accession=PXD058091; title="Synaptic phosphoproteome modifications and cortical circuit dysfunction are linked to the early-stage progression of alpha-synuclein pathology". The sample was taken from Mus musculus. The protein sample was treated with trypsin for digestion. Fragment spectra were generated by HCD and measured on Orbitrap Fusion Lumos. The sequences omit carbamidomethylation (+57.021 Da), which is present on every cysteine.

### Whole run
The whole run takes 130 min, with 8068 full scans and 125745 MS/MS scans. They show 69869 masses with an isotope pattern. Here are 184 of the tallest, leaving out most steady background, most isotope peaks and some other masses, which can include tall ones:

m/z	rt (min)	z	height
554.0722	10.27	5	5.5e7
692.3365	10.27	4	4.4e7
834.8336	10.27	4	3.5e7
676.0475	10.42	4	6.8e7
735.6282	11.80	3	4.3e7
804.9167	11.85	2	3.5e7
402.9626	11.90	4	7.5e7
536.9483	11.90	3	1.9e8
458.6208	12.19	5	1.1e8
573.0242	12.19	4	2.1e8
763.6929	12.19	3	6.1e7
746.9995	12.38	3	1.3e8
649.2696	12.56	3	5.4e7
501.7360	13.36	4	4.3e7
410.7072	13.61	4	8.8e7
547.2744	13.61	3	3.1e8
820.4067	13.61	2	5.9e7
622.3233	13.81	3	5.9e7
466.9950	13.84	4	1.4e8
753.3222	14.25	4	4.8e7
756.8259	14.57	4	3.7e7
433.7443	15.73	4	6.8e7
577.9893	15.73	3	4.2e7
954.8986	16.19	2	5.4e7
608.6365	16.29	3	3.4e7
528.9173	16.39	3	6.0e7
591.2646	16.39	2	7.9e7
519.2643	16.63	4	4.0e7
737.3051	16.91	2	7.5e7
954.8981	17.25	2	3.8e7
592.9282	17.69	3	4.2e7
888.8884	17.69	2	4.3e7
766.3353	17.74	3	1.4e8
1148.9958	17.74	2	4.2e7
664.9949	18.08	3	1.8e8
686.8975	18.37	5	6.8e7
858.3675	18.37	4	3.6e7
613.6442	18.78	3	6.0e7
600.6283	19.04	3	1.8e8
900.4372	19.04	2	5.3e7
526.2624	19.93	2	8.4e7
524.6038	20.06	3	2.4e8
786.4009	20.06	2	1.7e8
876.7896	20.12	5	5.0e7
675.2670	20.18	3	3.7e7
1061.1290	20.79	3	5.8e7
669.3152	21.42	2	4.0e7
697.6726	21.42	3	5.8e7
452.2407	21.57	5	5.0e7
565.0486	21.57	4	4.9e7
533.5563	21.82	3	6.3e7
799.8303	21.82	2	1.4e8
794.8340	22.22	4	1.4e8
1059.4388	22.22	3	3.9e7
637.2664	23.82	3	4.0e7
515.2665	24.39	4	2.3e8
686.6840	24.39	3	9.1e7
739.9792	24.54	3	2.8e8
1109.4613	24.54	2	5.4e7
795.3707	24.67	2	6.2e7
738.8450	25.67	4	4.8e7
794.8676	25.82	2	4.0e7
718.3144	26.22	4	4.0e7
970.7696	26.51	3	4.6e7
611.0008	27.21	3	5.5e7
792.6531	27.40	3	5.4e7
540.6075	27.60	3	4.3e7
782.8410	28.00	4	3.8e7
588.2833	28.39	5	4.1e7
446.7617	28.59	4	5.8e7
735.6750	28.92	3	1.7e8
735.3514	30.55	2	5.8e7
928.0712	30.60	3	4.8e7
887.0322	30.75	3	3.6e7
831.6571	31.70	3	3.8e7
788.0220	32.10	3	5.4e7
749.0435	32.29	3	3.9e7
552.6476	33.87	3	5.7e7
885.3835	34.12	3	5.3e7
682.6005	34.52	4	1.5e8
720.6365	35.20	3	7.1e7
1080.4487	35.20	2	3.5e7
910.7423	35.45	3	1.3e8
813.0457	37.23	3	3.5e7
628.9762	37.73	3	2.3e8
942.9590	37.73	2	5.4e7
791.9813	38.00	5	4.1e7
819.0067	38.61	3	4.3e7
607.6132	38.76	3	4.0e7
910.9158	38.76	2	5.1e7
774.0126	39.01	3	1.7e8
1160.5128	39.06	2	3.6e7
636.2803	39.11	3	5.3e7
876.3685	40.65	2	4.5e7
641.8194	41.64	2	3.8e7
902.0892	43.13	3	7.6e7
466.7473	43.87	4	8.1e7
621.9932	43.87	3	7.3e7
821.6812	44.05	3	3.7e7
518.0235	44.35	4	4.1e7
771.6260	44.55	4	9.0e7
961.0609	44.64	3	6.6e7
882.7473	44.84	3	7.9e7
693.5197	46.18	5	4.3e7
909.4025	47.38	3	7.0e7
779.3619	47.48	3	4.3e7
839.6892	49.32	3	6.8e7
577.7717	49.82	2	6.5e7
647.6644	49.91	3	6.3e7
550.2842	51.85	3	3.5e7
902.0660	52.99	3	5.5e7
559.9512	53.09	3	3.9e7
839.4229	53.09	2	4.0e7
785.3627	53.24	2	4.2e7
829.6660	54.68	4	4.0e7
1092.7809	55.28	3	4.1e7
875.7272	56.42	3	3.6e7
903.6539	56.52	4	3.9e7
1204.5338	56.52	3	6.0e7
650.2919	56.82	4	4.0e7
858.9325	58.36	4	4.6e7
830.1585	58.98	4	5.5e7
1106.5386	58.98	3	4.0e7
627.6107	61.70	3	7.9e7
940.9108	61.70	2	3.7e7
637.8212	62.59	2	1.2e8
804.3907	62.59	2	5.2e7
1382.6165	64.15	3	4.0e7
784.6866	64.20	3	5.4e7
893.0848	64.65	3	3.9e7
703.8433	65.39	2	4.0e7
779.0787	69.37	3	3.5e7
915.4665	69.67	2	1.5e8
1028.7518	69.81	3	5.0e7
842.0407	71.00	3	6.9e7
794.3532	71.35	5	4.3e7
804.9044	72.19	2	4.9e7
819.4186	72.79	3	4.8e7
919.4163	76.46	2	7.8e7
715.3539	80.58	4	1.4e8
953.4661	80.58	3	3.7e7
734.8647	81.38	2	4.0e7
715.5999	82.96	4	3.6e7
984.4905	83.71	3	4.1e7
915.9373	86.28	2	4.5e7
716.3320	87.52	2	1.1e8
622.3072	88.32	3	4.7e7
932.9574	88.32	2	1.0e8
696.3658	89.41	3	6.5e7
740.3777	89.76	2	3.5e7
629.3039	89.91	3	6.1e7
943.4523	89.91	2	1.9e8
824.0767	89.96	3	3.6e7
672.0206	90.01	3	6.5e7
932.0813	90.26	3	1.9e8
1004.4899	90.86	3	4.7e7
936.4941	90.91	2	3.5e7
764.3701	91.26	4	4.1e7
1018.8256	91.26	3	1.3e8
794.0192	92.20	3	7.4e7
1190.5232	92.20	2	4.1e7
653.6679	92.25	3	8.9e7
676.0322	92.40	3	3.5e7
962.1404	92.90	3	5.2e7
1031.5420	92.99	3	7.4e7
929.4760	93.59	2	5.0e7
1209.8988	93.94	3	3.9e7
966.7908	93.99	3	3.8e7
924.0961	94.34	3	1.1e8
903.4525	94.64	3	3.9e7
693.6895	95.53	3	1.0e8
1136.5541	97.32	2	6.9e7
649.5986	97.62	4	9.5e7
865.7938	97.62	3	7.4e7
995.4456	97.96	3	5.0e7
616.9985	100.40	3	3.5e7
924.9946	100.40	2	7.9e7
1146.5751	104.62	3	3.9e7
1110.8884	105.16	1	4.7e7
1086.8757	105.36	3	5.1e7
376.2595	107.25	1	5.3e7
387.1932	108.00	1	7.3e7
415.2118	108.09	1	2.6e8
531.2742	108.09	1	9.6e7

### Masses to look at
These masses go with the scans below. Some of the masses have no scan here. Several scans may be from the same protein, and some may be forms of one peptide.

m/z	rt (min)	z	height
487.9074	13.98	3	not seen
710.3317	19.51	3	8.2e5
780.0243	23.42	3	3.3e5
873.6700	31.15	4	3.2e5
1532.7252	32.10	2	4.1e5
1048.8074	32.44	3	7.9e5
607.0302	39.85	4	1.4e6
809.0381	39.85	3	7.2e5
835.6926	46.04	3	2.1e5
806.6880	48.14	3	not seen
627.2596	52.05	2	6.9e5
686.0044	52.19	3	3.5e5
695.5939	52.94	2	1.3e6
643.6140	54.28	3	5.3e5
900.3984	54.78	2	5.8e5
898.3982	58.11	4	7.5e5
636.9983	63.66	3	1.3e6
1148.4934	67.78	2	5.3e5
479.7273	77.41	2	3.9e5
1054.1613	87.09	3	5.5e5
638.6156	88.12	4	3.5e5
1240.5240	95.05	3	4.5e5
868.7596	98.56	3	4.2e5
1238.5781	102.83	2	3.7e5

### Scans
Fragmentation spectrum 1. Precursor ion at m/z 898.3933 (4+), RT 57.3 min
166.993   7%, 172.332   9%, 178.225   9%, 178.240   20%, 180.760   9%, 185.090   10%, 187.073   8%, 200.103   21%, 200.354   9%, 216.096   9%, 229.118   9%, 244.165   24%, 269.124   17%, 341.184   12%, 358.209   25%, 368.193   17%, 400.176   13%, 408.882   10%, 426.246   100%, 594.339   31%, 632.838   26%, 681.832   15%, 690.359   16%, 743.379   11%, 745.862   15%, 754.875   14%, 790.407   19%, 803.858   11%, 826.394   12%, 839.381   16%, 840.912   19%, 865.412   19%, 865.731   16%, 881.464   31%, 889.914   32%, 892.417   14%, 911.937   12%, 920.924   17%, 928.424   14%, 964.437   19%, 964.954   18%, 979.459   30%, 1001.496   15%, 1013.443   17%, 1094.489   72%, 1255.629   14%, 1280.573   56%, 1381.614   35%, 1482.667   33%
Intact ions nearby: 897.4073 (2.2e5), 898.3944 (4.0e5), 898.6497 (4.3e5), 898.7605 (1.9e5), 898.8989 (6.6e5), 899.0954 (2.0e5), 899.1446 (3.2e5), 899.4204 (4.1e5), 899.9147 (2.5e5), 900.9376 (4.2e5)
Assigned peaks: y4 426.246 | y13++ 681.832 | y15++ +ED 803.858 | y16++ +A 839.381 | y17++ +T 889.914 | y19++ +SC 1013.443 | b2 +AQ 200.103 | b7 790.407 | y13-H3PO4++ 632.838 | y14-H3PO4++ 690.359 | y15-H3PO4++ 754.875 | y17-H3PO4++ 840.912 | y18-H3PO4++ 920.924 | y19-H3PO4++ 964.437 | b3-H2O 269.124 | b4-H2O 368.193
Peptide call: AQSVLYQSDLDESESCTAEDGATSRPLSS(+79.97)PPGR, 0.55; AQSVLYQSDLDESESCTAEDGATSRPLS(+79.97)SPPGR, 0.15; AQSVLYQSDLDESESCTAEDGATS(+79.97)RPLSSPPGR, 0.10; AQSVLYQSDLDESESCTAEDGAT(+79.97)SRPLSSPPGR, 0.05
These differ only in where the modification sits.
Source protein: Adhesion G protein-coupled receptor L1 (Adgrl1, Q80TR1)

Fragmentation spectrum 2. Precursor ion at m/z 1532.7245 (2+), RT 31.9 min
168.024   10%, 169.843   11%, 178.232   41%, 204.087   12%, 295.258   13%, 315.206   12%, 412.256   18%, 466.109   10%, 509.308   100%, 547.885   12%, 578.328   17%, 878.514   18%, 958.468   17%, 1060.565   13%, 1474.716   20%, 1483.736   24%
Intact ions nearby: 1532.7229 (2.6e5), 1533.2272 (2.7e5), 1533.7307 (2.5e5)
Assigned peaks: y3 +PAK 315.206 | y4 +P 412.256 | y5 +P 509.308 | y9 878.514 | y6-H2O 578.328 | p-H3PO4++ 1483.736
Peptide call: EHANIDAQSGSQAPNPSTTIS(+79.97)PGKSPPPAK, 0.25; EHANIDAQSGSQAPNPSTTISPGKS(+79.97)PPPAK, 0.15; EHANIDAQSGS(+79.97)QAPNPSTTISPGKSPPPAK, 0.05; EHANIDAQS(+79.97)GSQAPNPSTTISPGKSPPPAK, 0.05
These differ only in where the modification sits.
Source protein: NAD-dependent protein deacetylase sirtuin-2 (Sirt2, Q8VDQ8), if the peptide is right

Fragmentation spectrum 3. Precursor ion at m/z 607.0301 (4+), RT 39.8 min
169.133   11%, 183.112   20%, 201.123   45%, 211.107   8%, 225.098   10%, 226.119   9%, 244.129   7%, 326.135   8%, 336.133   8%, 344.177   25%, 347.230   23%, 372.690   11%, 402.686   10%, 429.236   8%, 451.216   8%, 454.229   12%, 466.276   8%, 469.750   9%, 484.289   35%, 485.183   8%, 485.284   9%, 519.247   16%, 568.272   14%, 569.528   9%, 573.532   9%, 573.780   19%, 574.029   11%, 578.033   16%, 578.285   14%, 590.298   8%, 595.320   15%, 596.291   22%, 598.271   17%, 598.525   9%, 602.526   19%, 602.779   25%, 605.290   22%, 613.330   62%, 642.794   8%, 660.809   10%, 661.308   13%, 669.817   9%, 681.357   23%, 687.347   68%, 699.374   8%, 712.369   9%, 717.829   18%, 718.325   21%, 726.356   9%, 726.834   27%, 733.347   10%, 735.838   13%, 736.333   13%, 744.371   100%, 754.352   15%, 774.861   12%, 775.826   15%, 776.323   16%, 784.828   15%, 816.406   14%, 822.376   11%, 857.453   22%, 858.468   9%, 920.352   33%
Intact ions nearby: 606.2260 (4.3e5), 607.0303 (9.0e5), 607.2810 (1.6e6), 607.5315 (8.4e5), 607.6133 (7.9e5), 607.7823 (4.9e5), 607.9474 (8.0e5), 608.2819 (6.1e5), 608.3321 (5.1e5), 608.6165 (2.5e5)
Assigned peaks: y3 +SLK 347.230 | y4 +H 484.289 | y5 +E 613.330 | y6 +M 744.371 | y6++ 372.690 | y7 +L 857.453 | y7++ 429.236 | b6 699.374 | b13++ 784.828 | y4-H2O 466.276 | y5-H2O 595.320 | y6-H2O 726.356 | y11-H3PO4++ 642.794 | b2-H2O 211.107 | b3-H2O 326.135 | b4-H2O 454.229 | b5-H2O 568.272 | b6-H2O 681.357 | b8-H2O++ 469.750 | b13-H3PO4++ 735.838 | b13-H2O++ 775.826 | b13-NH3++ 776.323 | a2 201.123 | p-H2O++++ 602.526 | p-NH3++++ 602.779 | HS internal 225.098 | DK internal 244.129 | MEHS internal 485.183
Peptide call: EVDKNLKESS(+79.97)DENLMEHSLK, 0.65; EVDKNLKES(+79.97)SDENLMEHSLK, 0.25
These differ only in where the modification sits.
Source protein: Bone morphogenetic protein receptor type-2 (Bmpr2, O35607)

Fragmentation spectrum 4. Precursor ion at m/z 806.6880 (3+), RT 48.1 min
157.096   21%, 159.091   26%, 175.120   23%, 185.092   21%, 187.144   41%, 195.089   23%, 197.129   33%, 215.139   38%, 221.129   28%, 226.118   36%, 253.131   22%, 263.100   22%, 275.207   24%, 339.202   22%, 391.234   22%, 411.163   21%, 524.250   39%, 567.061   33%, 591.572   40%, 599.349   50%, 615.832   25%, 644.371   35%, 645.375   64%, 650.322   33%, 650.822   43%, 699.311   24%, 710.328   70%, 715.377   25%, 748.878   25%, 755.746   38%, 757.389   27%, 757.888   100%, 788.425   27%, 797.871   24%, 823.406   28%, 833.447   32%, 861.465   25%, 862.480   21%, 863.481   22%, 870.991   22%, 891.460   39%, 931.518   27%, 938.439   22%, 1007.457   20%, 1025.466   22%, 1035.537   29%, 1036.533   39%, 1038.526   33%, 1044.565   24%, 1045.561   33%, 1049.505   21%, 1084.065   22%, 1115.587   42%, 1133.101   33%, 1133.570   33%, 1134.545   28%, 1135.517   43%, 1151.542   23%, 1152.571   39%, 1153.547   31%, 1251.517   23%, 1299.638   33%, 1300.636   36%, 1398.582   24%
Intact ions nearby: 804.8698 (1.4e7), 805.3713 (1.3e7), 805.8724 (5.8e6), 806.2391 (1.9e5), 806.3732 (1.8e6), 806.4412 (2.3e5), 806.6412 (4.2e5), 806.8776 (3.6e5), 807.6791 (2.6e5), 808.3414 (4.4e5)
Assigned peaks: y2 +KK 275.207 | b2 +HG 195.089 | b4 +TD 411.163 | b5 +L 524.250 | b6 +W 710.328 | b7 +I 823.406 | b8 +D 938.439 | b9 +S 1025.466 | y8-H3PO4 891.460 | b9-H2O 1007.457 | imm(W) 159.091
Peptide call: HGTDLWIDSMNSAPSHS(+79.97)PEKK as its M+1 isotope, 0.65; HGTDLWIDSMNSAPS(+79.97)HSPEKK as its M+1 isotope, 0.15
These differ only in where the modification sits.
Source protein: ADP-ribosylation factor GTPase-activating protein 2 (Arfgap2, Q99K28), if the peptide is right

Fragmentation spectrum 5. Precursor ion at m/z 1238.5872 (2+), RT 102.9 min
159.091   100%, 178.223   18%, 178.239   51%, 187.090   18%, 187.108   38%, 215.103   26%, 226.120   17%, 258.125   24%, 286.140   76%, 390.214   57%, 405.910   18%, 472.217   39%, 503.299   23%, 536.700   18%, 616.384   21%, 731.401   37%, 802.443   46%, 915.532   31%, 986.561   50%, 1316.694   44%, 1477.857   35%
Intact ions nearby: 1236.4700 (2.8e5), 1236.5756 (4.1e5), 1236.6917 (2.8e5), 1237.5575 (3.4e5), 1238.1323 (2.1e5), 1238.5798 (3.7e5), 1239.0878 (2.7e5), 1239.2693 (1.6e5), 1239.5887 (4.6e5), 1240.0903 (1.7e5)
Assigned peaks: y3 +GWK 390.214 | y4 +L 503.299 | y5 +L 616.384 | y6 +D 731.401 | y7 +A 802.443 | y8 +L 915.532 | y9 +A 986.561 | y12 +GCL 1316.694 | b2 +DV 215.103 | b3 +A 286.140 | b4 +W 472.217 | a2 187.108 | AW internal 258.125 | imm(W) 159.091
Peptide call: DVAWLGDCDQGCLALADLLGWK, 0.99
Source protein: NAD-dependent protein deacetylase sirtuin-2 (Sirt2, Q8VDQ8)

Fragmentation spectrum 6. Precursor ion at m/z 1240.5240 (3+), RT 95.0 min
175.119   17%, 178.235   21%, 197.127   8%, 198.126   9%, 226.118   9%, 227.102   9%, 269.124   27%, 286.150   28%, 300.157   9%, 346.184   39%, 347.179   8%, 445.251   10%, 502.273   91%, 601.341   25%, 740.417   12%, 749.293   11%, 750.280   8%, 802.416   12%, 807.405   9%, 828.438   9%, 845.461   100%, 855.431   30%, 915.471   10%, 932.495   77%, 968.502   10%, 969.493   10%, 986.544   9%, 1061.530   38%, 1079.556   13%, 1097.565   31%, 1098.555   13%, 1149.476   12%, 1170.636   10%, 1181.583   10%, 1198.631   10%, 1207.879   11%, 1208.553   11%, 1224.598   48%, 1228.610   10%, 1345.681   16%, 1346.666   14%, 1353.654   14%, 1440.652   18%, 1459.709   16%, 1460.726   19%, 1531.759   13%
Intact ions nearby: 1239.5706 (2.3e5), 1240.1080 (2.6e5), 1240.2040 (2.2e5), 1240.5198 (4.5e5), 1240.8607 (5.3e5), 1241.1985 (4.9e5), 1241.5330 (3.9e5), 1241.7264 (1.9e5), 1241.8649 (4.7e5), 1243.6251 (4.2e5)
Assigned peaks: y1 +R 175.119 | y3 +GN 346.184 | y4 +V 445.251 | y5 +G 502.273 | y6 +V 601.341 | y8 +PF 845.461 | y9 +S 932.495 | y10 +E 1061.530 | y11 +Y 1224.598 | y12 +E 1353.654 | y13 +S 1440.652 | b2 +ER 286.150 | b6 740.417 | b7 +D 855.431 | b8 +L 968.502 | b9 +E 1097.565 | b10 +T 1198.631 | b11 +F 1345.681 | b12 +N 1459.709 | y8-NH3 828.438 | y9-NH3 915.471 | b2-NH3 269.124 | b9-H2O 1079.556 | b10-NH3 1181.583 | p-H3PO4+++ 1207.879
Peptide call: ERPPFIDLETFNAGS(+79.97)DAGS(+79.97)DSEYESPFVGVGNR, 0.75; ERPPFIDLETFNAGS(+79.97)DAGSDS(+79.97)EYESPFVGVGNR, 0.10; ERPPFIDLETFNAGSDAGS(+79.97)DS(+79.97)EYESPFVGVGNR, 0.10
These differ only in where the modification sits.
Source protein: Zinc transporter ZIP3 (Slc39a3, Q99K24)

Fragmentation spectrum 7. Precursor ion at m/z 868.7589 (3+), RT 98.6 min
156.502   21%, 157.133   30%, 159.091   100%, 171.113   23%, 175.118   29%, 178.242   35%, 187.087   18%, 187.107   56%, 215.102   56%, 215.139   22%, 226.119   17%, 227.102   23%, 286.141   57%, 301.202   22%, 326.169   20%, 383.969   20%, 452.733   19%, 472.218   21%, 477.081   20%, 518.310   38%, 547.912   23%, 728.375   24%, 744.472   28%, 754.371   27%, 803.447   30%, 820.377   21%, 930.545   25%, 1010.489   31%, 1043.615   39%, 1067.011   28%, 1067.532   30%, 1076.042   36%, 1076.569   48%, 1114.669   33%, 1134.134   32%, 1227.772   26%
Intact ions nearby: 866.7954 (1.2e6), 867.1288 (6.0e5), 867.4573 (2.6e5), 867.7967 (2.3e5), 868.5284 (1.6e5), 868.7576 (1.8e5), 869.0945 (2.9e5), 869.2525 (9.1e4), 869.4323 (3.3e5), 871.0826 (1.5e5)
Compared with scan 5, the neutral mass is about 128.10 Da heavier. The peaks in common include that scan's b2, b3 and b4. Moved by the same mass: scan 5's y3 to 518.310 (y4 here), y5 to 744.472 (y6 here), y7 to 930.545 (y8 here), y8 to 1043.615 (y9 here), y9 to 1114.669 (y10 here).
Assigned peaks: y4 518.310 | y6 +LL 744.472 | y8 +AD 930.545 | y9 +L 1043.615 | y10 +A 1114.669 | y18++ 1010.489 | y19++ +L 1067.011 | b2 +DV 215.102 | b3 +A 286.141 | b4 +W 472.218 | a2 187.107 | VA internal 171.113 | imm(W) 159.091
Peptide call: DVAWLGDCDQGCLALADLLGWKK, 0.90
Source protein: NAD-dependent protein deacetylase sirtuin-2 (Sirt2, Q8VDQ8)

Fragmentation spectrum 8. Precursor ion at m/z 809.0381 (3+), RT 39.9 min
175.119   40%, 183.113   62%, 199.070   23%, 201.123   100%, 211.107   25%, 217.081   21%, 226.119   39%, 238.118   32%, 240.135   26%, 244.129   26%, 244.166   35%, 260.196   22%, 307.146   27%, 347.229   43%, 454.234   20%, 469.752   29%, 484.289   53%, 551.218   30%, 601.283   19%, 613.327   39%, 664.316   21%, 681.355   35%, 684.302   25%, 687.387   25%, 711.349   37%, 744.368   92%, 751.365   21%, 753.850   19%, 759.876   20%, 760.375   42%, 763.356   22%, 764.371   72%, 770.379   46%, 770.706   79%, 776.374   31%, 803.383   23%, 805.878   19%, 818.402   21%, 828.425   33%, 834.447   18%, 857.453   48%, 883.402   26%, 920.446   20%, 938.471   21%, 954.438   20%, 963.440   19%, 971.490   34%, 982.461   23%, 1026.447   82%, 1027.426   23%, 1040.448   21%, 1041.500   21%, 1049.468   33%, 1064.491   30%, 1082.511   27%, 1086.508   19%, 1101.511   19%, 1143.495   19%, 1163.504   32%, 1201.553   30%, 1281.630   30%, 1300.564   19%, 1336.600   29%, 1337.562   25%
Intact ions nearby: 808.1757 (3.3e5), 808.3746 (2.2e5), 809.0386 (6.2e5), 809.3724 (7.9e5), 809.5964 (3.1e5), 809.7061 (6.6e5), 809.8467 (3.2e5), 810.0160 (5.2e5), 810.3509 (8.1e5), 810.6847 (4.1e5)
Assigned peaks: y2 +LK 260.196 | y3 +S 347.229 | y4 +H 484.289 | y5 +E 613.327 | y6 +M 744.368 | y7 +L 857.453 | y8 +N 971.490 | y9-H2O 1082.511 | b2-H2O 211.107 | b4-H2O 454.234 | b6-H2O 681.355 | b8-H2O++ 469.752 | a2 201.123 | p-H3PO4+++ 776.374
Peptide call: EVDKNLKES(+79.97)SDENLMEHSLK, 0.50; EVDKNLKESS(+79.97)DENLMEHSLK, 0.40
These differ only in where the modification sits.
Source protein: Bone morphogenetic protein receptor type-2 (Bmpr2, O35607)

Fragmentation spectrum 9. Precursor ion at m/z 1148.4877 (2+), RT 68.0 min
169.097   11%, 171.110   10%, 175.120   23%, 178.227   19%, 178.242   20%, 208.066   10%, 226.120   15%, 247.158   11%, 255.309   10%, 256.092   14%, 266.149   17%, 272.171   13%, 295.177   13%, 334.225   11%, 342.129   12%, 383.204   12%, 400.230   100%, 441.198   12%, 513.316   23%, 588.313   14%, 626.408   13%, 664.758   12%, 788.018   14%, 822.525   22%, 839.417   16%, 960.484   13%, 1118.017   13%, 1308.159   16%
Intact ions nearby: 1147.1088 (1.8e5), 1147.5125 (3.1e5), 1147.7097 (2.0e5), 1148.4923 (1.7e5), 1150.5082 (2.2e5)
Assigned peaks: y1 +R 175.120 | y4 +PGA 400.230 | y5 +I 513.316 | y6 +L 626.408 | y8 +PV 822.525 | y4-NH3 383.204 | b3-H2O 256.092 | PGA internal 226.120
Peptide call: DSALQDTDDS(+79.97)DDDPVLIPGAR as its M+1 isotope, 0.50; DSALQDT(+79.97)DDSDDDPVLIPGAR as its M+1 isotope, 0.20; DS(+79.97)ALQDTDDSDDDPVLIPGAR as its M+1 isotope, 0.20
These differ only in where the modification sits.
Source protein: DDB1- and CUL4-associated factor 6 (Dcaf6, Q9DC22)

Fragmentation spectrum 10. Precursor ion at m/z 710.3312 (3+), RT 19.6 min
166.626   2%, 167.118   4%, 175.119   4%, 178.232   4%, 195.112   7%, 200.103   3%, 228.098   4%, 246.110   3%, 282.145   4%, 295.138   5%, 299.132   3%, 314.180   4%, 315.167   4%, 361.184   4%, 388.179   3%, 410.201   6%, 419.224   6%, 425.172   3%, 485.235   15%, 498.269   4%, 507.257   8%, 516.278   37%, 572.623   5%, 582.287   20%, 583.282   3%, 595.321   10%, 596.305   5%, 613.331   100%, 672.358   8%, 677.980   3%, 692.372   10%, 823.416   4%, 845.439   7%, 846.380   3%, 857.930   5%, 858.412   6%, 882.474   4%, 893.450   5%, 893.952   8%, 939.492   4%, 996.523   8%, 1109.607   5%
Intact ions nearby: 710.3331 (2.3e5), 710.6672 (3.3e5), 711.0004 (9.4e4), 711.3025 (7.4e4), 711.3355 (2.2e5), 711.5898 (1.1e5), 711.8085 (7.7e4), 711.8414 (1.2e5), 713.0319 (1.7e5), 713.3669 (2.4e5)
Assigned peaks: y9 882.474 | y10 +G 939.492 | y11 +G 996.523 | y12 +L 1109.607 | y14++ +PH 672.358 | y18++ 823.416 | b3 +SGT 246.110 | y6-H2O 613.331 | y19-H3PO4++ 857.930 | y20-H3PO4++ 893.450 | b3-H2O 228.098 | b4-H2O 299.132 | y20-H3PO4++ 13C 893.952
Peptide call: SGTAS(+79.97)GGSTPHLGGPGPGRPSSK, 0.70; SGTASGGST(+79.97)PHLGGPGPGRPSSK, 0.10; SGTASGGS(+79.97)TPHLGGPGPGRPSSK, 0.05
These differ only in where the modification sits.
Source protein: B-cell lymphoma/leukemia 11B (Bcl11b, Q99PV8)

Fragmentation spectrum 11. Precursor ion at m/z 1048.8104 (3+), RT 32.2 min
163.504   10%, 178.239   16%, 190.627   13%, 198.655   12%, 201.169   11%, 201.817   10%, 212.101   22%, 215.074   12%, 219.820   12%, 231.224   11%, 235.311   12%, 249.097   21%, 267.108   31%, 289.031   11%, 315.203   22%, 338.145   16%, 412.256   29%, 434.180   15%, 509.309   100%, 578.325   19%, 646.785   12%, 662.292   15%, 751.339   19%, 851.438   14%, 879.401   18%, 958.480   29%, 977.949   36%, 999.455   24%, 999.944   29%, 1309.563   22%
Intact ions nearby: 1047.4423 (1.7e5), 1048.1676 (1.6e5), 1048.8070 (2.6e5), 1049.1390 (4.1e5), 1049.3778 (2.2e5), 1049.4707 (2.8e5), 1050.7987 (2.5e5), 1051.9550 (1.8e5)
Assigned peaks: y3 +PAK 315.203 | y4 +P 412.256 | y5 +P 509.309 | y9 958.480 | b2 +EH 267.108 | b3 +A 338.145 | b7 751.339 | b8 +Q 879.401 | b13 1309.563 | y6-H3PO4 578.325 | b2-H2O 249.097 | b4-H2O 434.180 | b6-H2O 662.292 | b13-NH3++ 646.785 | PN internal 212.101
Peptide call: EHANIDAQSGSQAPNPSTTIS(+79.97)PGKS(+79.97)PPPAK, 0.55; EHANIDAQSGSQAPNPS(+79.97)TTISPGKS(+79.97)PPPAK, 0.10; EHANIDAQSGSQAPNPSTT(+79.97)ISPGKS(+79.97)PPPAK, 0.05; EHANIDAQSGSQAPNPST(+79.97)TISPGKS(+79.97)PPPAK, 0.05
These differ only in where the modification sits.
Source protein: NAD-dependent protein deacetylase sirtuin-2 (Sirt2, Q8VDQ8), if the peptide is right

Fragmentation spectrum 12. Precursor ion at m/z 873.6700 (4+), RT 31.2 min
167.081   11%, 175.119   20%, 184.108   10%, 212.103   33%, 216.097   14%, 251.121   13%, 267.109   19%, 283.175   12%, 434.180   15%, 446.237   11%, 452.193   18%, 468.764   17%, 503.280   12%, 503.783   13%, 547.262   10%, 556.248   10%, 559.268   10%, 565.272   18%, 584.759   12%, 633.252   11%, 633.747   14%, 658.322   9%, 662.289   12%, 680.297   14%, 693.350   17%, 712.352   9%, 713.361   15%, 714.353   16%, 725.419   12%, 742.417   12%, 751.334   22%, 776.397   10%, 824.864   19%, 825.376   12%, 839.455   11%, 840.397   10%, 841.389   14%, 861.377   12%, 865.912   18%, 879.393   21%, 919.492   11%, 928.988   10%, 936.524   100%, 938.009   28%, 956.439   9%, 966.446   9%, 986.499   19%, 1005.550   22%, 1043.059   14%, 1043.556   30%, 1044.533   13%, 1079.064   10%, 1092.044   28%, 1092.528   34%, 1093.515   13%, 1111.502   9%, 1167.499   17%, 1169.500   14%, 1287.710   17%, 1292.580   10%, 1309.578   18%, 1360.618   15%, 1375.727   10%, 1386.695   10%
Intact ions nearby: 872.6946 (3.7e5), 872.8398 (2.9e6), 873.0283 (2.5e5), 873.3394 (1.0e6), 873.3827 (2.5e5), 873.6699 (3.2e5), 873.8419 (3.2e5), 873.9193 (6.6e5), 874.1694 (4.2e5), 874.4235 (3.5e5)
Assigned peaks: y1 +R 175.119 | y4 +EAA 446.237 | y7 +PAK 742.417 | y9 +PP 936.524 | y9++ 468.764 | y13++ 693.350 | y19++ 986.499 | y21++ +PN 1092.044 | b2 +EH 267.109 | b4 +AN 452.193 | b5 +I 565.272 | b6 +D 680.297 | b7 +A 751.334 | b8 +Q 879.393 | b13 1309.578 | y9-NH3 919.492 | y10-H3PO4 1005.550 | y10-H3PO4++ 503.280 | y13-H3PO4 1287.710 | y21-H3PO4++ 1043.059 | b4-H2O 434.180 | b5-H2O 547.262 | b6-H2O 662.289 | b8-H2O 861.377 | b22-H2O++ 1093.515 | PN-CO internal 184.108 | PN internal 212.103 | QS internal 216.097 | PGK internal 283.175 | y10-H3PO4++ 13C 503.783 | y21-H3PO4++ 13C 1043.556
Peptide call: EHANIDAQSGSQAPNPSTTISPGKS(+79.97)PPPAKEAAR, 0.90
Source protein: NAD-dependent protein deacetylase sirtuin-2 (Sirt2, Q8VDQ8)

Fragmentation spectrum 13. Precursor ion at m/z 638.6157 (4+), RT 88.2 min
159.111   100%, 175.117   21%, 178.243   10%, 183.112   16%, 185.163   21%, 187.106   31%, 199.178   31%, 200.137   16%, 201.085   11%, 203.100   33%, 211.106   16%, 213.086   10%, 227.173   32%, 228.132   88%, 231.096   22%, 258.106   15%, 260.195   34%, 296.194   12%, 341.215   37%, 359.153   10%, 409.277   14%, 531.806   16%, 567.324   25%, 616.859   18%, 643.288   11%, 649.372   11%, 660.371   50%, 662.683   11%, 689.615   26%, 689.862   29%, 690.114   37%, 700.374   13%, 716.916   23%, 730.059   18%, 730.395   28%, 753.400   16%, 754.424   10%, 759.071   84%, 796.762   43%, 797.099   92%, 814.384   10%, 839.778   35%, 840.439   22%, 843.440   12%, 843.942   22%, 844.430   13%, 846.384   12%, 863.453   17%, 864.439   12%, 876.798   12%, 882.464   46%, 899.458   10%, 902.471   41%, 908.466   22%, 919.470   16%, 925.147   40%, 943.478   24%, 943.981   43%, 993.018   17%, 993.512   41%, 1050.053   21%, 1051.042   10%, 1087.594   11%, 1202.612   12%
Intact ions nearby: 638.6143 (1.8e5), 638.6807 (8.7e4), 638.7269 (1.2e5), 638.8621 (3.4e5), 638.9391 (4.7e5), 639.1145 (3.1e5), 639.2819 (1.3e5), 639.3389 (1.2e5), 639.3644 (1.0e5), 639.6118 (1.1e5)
Assigned peaks: y2 +IK 260.195 | y8 902.471 | y10 +GK 1087.594 | y16++ 843.440 | y18++ +AE 943.478 | y19++ +V 993.018 | b2 +LN 228.132 | b3 +I 341.215 | y17-NH3++ 899.458 | b2-NH3 211.106 | a2 200.137 | y16++ 13C 843.942 | y18++ 13C 943.981
Peptide call: LNIIIVAEGAIDKNGKPITSEDIK, 0.90
Source protein: ATP-dependent 6-phosphofructokinase, muscle type (Pfkm, P47857)

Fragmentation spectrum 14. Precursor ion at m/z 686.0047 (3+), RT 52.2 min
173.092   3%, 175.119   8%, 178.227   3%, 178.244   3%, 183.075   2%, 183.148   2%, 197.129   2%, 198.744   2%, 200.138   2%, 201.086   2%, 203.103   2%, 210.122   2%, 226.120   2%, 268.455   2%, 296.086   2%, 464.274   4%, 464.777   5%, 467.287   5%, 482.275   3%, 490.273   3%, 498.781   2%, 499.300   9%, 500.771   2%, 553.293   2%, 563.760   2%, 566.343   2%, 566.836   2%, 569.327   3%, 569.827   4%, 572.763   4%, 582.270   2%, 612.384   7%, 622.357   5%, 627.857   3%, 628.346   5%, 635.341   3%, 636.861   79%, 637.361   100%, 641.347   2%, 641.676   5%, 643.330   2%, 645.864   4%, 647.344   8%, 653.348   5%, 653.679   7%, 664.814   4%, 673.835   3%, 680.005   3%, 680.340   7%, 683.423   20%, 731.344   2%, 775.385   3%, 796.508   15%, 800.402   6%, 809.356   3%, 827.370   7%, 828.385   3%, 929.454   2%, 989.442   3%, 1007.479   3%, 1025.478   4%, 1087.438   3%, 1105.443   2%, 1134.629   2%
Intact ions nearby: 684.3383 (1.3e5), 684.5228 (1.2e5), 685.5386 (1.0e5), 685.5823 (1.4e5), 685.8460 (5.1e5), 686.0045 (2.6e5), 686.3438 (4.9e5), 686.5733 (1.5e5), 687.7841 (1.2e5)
Assigned peaks: y1 +R 175.119 | y4 +PNI 499.300 | y5 +L 612.384 | y6 +A 683.423 | y7 +L 796.508 | y8++ +H 467.287 | y10++ +PT 566.343 | b2 +EA 201.086 | y4-NH3 482.275 | b2-H2O 183.075 | b8-H3PO4 827.370 | b10-H3PO4 1025.478 | b10-H2O 1105.443 | b13-H3PO4++ 673.835 | a2 173.092 | p-H3PO4+++ 653.348 | p-H2O+++ 680.005 | p-H3PO4+++ 13C 653.679
Peptide call: EAAENRSS(+79.97)PTHLALPNIR, 0.75; EAAENRS(+79.97)SPTHLALPNIR, 0.15
These differ only in where the modification sits.
Source protein: Probable E3 ubiquitin-protein ligase HECTD2 (Hectd2, Q8CDU6)

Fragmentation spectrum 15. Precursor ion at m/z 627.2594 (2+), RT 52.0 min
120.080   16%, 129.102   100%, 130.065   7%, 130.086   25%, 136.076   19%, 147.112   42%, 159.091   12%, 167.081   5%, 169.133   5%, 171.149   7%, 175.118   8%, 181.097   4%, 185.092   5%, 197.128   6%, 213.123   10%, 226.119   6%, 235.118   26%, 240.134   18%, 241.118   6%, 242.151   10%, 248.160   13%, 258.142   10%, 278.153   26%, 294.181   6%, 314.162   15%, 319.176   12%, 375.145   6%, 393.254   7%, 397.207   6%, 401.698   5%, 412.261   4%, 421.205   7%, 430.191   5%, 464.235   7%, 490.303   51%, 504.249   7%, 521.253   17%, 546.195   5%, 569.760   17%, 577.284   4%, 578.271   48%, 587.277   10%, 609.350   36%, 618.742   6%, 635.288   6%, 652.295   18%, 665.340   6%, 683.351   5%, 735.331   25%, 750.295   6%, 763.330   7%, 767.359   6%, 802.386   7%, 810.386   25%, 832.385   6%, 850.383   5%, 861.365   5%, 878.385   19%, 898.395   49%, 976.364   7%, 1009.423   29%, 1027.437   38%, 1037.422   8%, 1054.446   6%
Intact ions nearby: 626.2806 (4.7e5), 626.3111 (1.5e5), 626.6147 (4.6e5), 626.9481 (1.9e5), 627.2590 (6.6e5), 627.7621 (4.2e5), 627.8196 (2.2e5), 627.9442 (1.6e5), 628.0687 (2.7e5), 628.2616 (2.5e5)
Assigned peaks: y1 +K 147.112 | y2 +M 278.153 | y3 +W 464.235 | y4 +G 521.253 | y5 +M 652.295 | b2 +KE 258.142 | b3 +Y 421.205 | b7 976.364 | y1-H2O 129.102 | y1-NH3 130.086 | y6-H3PO4 735.331 | y7-H3PO4 898.395 | y8-H3PO4 1027.437 | b2-H2O 240.134 | b2-NH3 241.118 | b4-H3PO4 504.249 | b5-H3PO4 635.288 | b7-H3PO4 878.385 | b8-H3PO4 1009.423 | p-H3PO4++ 578.271 | p-NH3++ 618.742 | MGW internal 375.145 | imm(Y) 136.076 | imm(W) 159.091
Peptide call: KEYT(+79.97)MGWMK, 0.99
Source protein: NAD-dependent protein deacetylase sirtuin-2 (Sirt2, Q8VDQ8)

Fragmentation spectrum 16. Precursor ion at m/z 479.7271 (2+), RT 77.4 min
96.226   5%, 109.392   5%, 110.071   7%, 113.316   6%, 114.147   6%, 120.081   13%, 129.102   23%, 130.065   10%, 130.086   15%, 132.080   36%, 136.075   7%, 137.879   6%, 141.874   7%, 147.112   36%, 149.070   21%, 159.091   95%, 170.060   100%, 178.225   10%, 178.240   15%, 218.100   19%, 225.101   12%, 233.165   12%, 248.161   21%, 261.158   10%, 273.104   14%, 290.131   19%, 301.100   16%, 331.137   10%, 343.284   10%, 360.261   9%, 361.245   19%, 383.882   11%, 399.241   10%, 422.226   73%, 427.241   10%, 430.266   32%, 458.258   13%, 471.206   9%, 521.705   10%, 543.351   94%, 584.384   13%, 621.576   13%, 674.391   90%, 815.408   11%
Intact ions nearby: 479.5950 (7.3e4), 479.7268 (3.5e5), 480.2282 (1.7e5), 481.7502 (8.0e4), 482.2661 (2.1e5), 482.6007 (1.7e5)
Assigned peaks: -
Peptide call: unknown

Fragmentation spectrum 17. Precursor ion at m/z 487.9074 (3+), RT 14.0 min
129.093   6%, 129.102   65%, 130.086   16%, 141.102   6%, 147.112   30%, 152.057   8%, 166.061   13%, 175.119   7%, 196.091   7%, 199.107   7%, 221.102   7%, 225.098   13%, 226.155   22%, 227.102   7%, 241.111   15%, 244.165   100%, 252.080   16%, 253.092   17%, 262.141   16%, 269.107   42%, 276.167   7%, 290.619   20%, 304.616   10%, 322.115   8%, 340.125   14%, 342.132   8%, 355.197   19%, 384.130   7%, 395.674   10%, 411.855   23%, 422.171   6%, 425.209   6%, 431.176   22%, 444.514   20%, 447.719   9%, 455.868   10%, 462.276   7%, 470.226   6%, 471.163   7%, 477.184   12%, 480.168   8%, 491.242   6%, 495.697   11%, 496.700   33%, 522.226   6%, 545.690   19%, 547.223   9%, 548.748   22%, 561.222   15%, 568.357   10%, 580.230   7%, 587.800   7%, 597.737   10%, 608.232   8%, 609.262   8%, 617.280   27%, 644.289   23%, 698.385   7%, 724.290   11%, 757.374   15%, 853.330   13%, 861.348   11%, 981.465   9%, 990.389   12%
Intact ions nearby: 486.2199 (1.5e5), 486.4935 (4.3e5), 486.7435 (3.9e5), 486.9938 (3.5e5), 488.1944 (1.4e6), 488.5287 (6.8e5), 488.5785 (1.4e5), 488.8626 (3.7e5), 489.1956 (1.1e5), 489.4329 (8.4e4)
Assigned peaks: y1 +R 175.119 | y10++ 587.800 | b8 861.348 | b9 +E 990.389 | y6-H2O 698.385
Peptide call: GTEEESLDEALLR, 0.45
Source protein: Ubiquitin-like modifier-activating enzyme 7 (Uba7, Q9DBK7), if the peptide is right

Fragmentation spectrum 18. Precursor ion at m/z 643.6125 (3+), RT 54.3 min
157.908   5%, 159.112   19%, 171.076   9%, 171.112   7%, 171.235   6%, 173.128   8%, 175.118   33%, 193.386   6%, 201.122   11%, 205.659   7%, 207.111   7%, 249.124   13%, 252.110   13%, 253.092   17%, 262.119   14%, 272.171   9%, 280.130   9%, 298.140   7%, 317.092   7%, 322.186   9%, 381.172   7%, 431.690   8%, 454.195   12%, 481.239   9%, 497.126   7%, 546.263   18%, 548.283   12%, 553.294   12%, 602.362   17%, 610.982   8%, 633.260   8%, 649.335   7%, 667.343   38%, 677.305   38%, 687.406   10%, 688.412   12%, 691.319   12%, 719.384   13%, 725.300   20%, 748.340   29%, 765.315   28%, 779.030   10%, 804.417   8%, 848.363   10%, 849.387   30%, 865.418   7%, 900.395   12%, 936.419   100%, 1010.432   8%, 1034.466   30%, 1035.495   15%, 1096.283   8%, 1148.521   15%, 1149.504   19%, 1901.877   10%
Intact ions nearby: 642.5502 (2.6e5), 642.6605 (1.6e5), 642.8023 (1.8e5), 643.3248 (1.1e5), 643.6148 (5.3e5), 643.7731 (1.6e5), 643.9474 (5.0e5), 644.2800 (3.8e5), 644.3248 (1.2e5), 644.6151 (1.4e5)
Assigned peaks: y1 +R 175.118 | y4 +QNE 546.263 | y5 +M 677.305 | y6 +A 748.340 | y7 +T 849.387 | y8 +S 936.419 | b7 765.315 | b6-H3PO4 553.294 | b6-H2O 633.260 | b7-H3PO4 667.343 | a2 159.112 | TV-CO internal 173.128 | TV internal 201.122
Peptide call: SVS(+79.97)PTVNPMSTAMQNER, 0.55; S(+79.97)VSPTVNPMSTAMQNER, 0.35; SVSPT(+79.97)VNPMSTAMQNER, 0.05
These differ only in where the modification sits.
Source protein: Bone morphogenetic protein receptor type-2 (Bmpr2, O35607)

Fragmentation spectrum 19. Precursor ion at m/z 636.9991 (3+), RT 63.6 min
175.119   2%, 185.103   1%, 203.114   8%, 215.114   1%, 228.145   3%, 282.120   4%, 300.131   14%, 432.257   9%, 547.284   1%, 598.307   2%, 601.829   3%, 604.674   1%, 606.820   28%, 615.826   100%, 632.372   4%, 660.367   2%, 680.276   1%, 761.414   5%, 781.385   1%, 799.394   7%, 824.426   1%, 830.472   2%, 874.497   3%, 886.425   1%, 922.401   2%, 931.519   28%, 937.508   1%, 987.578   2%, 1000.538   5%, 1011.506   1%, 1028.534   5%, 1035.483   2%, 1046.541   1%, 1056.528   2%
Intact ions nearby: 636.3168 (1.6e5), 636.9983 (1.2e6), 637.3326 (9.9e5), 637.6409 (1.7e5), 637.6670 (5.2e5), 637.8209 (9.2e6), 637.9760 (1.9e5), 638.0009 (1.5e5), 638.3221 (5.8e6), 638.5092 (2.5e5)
Assigned peaks: y5 632.372 | y6 +E 761.414 | y7 +L 874.497 | y8 +L 987.578 | b5 680.276 | b7 +LE 922.401 | b8 +L 1035.483 | b7-H3PO4 824.426 | b8-H3PO4 937.508
Peptide call: KQS(+79.97)QQLELLESELRK, 0.90
Source protein: Plexin-C1 (Plxnc1, Q9QZC2)

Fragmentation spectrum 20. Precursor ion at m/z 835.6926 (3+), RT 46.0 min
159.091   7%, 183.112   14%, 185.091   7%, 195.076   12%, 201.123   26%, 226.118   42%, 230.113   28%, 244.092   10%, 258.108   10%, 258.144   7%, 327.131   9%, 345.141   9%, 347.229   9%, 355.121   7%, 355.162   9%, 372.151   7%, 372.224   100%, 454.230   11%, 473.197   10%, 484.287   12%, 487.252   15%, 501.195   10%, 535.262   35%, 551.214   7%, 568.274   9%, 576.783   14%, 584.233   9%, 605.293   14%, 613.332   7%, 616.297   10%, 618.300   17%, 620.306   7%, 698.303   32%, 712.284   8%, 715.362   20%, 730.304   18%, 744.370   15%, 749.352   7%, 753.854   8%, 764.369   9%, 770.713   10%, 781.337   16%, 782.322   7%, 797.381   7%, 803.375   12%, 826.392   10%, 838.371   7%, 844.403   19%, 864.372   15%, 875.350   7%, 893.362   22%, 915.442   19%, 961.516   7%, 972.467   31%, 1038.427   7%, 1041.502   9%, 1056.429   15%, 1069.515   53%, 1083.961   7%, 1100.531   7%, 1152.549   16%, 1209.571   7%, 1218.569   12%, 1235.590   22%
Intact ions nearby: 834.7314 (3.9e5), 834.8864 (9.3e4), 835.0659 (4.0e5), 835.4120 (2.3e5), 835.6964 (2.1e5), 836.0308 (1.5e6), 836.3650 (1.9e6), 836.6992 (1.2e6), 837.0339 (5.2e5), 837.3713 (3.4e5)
Assigned peaks: y3 +SLK 347.229 | y4 +H 484.287 | y5 +E 613.332 | y6 +M 744.370 | y9 +ENL 1100.531 | b4-H2O 454.230 | b5-H2O 568.274 | a2 201.123
Peptide call: EVDKNLKES(+79.97)S(+79.97)DENLMEHSLK, 0.90
Source protein: Bone morphogenetic protein receptor type-2 (Bmpr2, O35607)

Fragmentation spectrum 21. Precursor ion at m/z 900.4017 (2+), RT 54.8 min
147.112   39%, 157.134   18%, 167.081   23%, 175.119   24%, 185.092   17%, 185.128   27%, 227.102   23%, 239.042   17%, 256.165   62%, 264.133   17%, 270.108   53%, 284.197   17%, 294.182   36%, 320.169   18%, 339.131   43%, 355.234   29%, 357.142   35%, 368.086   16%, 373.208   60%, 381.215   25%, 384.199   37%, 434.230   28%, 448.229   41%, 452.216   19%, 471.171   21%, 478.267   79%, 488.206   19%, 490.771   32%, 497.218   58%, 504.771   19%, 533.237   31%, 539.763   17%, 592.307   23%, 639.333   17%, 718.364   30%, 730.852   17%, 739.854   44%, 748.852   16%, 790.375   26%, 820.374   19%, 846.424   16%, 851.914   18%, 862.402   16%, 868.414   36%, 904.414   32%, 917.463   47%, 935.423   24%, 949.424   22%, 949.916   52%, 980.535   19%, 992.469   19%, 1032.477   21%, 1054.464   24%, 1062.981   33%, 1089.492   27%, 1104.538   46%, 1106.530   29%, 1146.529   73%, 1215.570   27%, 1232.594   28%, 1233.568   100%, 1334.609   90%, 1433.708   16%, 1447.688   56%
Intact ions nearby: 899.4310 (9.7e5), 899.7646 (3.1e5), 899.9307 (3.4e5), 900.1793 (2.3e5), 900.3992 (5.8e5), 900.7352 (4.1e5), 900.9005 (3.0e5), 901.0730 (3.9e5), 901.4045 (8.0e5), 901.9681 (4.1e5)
Assigned peaks: y1 +K 147.112 | y3 +PE 373.208 | y4 +C 533.237 | y7 +SGL 790.375 | y8 +N 904.414 | y10 +SL 1104.538 | y11 +Q 1232.594 | b2 +S(+79.97)A 239.042 | b3 +E 368.086 | y11-NH3 1215.570 | b3-H3PO4 270.108 | b4-H3PO4 357.142
Peptide call: S(+79.97)AESLQSLNSGLCPEK, 0.98
Source protein: Prickle-like protein 1 (Prickle1, Q3U5C7)

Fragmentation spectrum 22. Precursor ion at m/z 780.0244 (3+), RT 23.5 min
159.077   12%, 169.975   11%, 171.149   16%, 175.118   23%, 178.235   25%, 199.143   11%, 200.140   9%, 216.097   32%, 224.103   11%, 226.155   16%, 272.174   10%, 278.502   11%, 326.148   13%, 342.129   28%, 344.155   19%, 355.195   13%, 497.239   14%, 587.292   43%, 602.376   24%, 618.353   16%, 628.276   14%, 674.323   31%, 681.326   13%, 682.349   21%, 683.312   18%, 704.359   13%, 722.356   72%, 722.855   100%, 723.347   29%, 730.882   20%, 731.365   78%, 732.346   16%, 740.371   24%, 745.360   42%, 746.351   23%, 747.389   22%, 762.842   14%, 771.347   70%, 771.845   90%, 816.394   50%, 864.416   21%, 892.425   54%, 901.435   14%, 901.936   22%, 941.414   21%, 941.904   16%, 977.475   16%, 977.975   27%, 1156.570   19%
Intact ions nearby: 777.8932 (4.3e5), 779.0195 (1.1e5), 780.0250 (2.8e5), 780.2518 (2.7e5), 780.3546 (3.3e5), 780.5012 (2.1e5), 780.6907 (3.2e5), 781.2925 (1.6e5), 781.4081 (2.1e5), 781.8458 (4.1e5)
Assigned peaks: y1 +R 175.118 | y7 587.292 | y8 +S 674.323 | y9 +A 745.360 | y10 +A 816.394 | y14 1156.570 | y22++ 941.414 | b3 +SGA 216.097 | b5 +AG 344.155 | y22-H3PO4++ 892.425 | y24-H3PO4++ 977.475 | b5-H2O 326.148 | y24-H3PO4++ 13C 977.975
Peptide call: SGAAGLGGGGSRSS(+79.97)PGSVAASPSGGGGR, 0.65; SGAAGLGGGGSRS(+79.97)SPGSVAASPSGGGGR, 0.10; SGAAGLGGGGS(+79.97)RSSPGSVAASPSGGGGR, 0.10
These differ only in where the modification sits.
Source protein: Oxysterol-binding protein-related protein 10 (Osbpl10, S4R1M9)

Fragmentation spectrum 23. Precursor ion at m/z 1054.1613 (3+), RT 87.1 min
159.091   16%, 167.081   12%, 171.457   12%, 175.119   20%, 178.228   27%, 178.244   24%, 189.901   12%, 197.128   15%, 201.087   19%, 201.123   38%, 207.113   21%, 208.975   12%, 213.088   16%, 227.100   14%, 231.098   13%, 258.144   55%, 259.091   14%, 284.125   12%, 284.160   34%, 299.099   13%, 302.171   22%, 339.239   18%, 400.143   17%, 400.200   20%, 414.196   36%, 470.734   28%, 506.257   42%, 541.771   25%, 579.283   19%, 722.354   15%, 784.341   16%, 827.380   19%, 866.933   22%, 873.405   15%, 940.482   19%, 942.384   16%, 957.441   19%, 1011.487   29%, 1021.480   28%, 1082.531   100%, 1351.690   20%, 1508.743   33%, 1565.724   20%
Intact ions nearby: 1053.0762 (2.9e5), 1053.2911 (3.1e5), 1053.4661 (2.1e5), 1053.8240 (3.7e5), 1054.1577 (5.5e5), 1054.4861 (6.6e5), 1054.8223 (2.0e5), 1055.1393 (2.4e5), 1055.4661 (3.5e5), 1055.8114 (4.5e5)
Assigned peaks: y2 +S(+79.97)L 299.099 | y3 +T 400.143 | b7 827.380 | b7++ 414.196 | b8 +L 940.482 | b8++ 470.734 | b9 +A 1011.487 | b9++ 506.257 | b10 +A 1082.531 | b10++ 541.771 | b14 1508.743 | y2-H3PO4 201.123 | y3-H3PO4 302.171 | y6-H2O 722.354 | PD internal 213.088 | EGP internal 284.125
Peptide call: RPSHEGYLAAPSLEGPGPDGDGQMQLVTS(+79.97)L as its M+1 isotope, 0.60
Source protein: Adhesion G protein-coupled receptor L1 (Adgrl1, Q80TR1), if the peptide is right

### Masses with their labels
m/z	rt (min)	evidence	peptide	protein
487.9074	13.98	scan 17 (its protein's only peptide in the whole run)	GTEEESLDEALLR (only a guess)	Uba7, if the peptide is right (rests on one peptide)
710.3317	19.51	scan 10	SGTAS(+79.97)GGSTPHLGGPGPGRPSSK (site uncertain)	Bcl11b
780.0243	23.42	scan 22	SGAAGLGGGGSRSS(+79.97)PGSVAASPSGGGGR (site uncertain)	Osbpl10
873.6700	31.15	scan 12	EHANIDAQSGSQAPNPSTTISPGKS(+79.97)PPPAKEAAR	Sirt2
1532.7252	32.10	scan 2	EHANIDAQSGSQAPNPSTTIS(+79.97)PGKSPPPAK (only a guess)	Sirt2, if the peptide is right
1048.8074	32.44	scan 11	EHANIDAQSGSQAPNPSTTIS(+79.97)PGKS(+79.97)PPPAK (uncertain)	Sirt2, if the peptide is right
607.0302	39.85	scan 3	EVDKNLKESS(+79.97)DENLMEHSLK (site uncertain)	Bmpr2
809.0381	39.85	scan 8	EVDKNLKES(+79.97)SDENLMEHSLK (site uncertain)	Bmpr2
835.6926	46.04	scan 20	EVDKNLKES(+79.97)S(+79.97)DENLMEHSLK	Bmpr2
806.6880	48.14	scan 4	HGTDLWIDSMNSAPSHS(+79.97)PEKK as its M+1 isotope (uncertain)	Arfgap2, if the peptide is right
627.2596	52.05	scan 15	KEYT(+79.97)MGWMK	Sirt2
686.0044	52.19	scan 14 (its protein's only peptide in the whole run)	EAAENRSS(+79.97)PTHLALPNIR (site uncertain)	Hectd2 (rests on one peptide)
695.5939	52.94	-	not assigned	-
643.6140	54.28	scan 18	SVS(+79.97)PTVNPMSTAMQNER (site uncertain)	Bmpr2
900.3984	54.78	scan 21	S(+79.97)AESLQSLNSGLCPEK	Prickle1
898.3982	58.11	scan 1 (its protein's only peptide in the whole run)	AQSVLYQSDLDESESCTAEDGATSRPLSS(+79.97)PPGR (site uncertain)	Adgrl1 (rests on one peptide)
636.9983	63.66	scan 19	KQS(+79.97)QQLELLESELRK	Plxnc1
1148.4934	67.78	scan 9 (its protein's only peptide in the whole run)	DSALQDTDDS(+79.97)DDDPVLIPGAR as its M+1 isotope (site uncertain)	Dcaf6 (rests on one peptide)
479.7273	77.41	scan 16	not assigned	-
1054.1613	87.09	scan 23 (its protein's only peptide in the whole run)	RPSHEGYLAAPSLEGPGPDGDGQMQLVTS(+79.97)L as its M+1 isotope (uncertain)	Adgrl1, if the peptide is right (rests on one peptide)
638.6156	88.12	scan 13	LNIIIVAEGAIDKNGKPITSEDIK	Pfkm
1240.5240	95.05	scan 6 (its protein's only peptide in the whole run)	ERPPFIDLETFNAGS(+79.97)DAGS(+79.97)DSEYESPFVGVGNR (site uncertain)	Slc39a3 (rests on one peptide)
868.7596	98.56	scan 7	DVAWLGDCDQGCLALADLLGWKK	Sirt2
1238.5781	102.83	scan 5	DVAWLGDCDQGCLALADLLGWK	Sirt2

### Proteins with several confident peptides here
- Scans 3, 8, 18 and 20: 2 peptides of Bone morphogenetic protein receptor type-2 (Bmpr2, O35607). These scans cover residues 513-529 and 672-691 of its 1038 residues.
- Scans 5, 7, 12 and 15: 4 peptides of NAD-dependent protein deacetylase sirtuin-2 (Sirt2, Q8VDQ8). These scans cover residues 202-210, 317-339 and 348-381 of its 389 residues. Scans 2 and 11 may belong here too.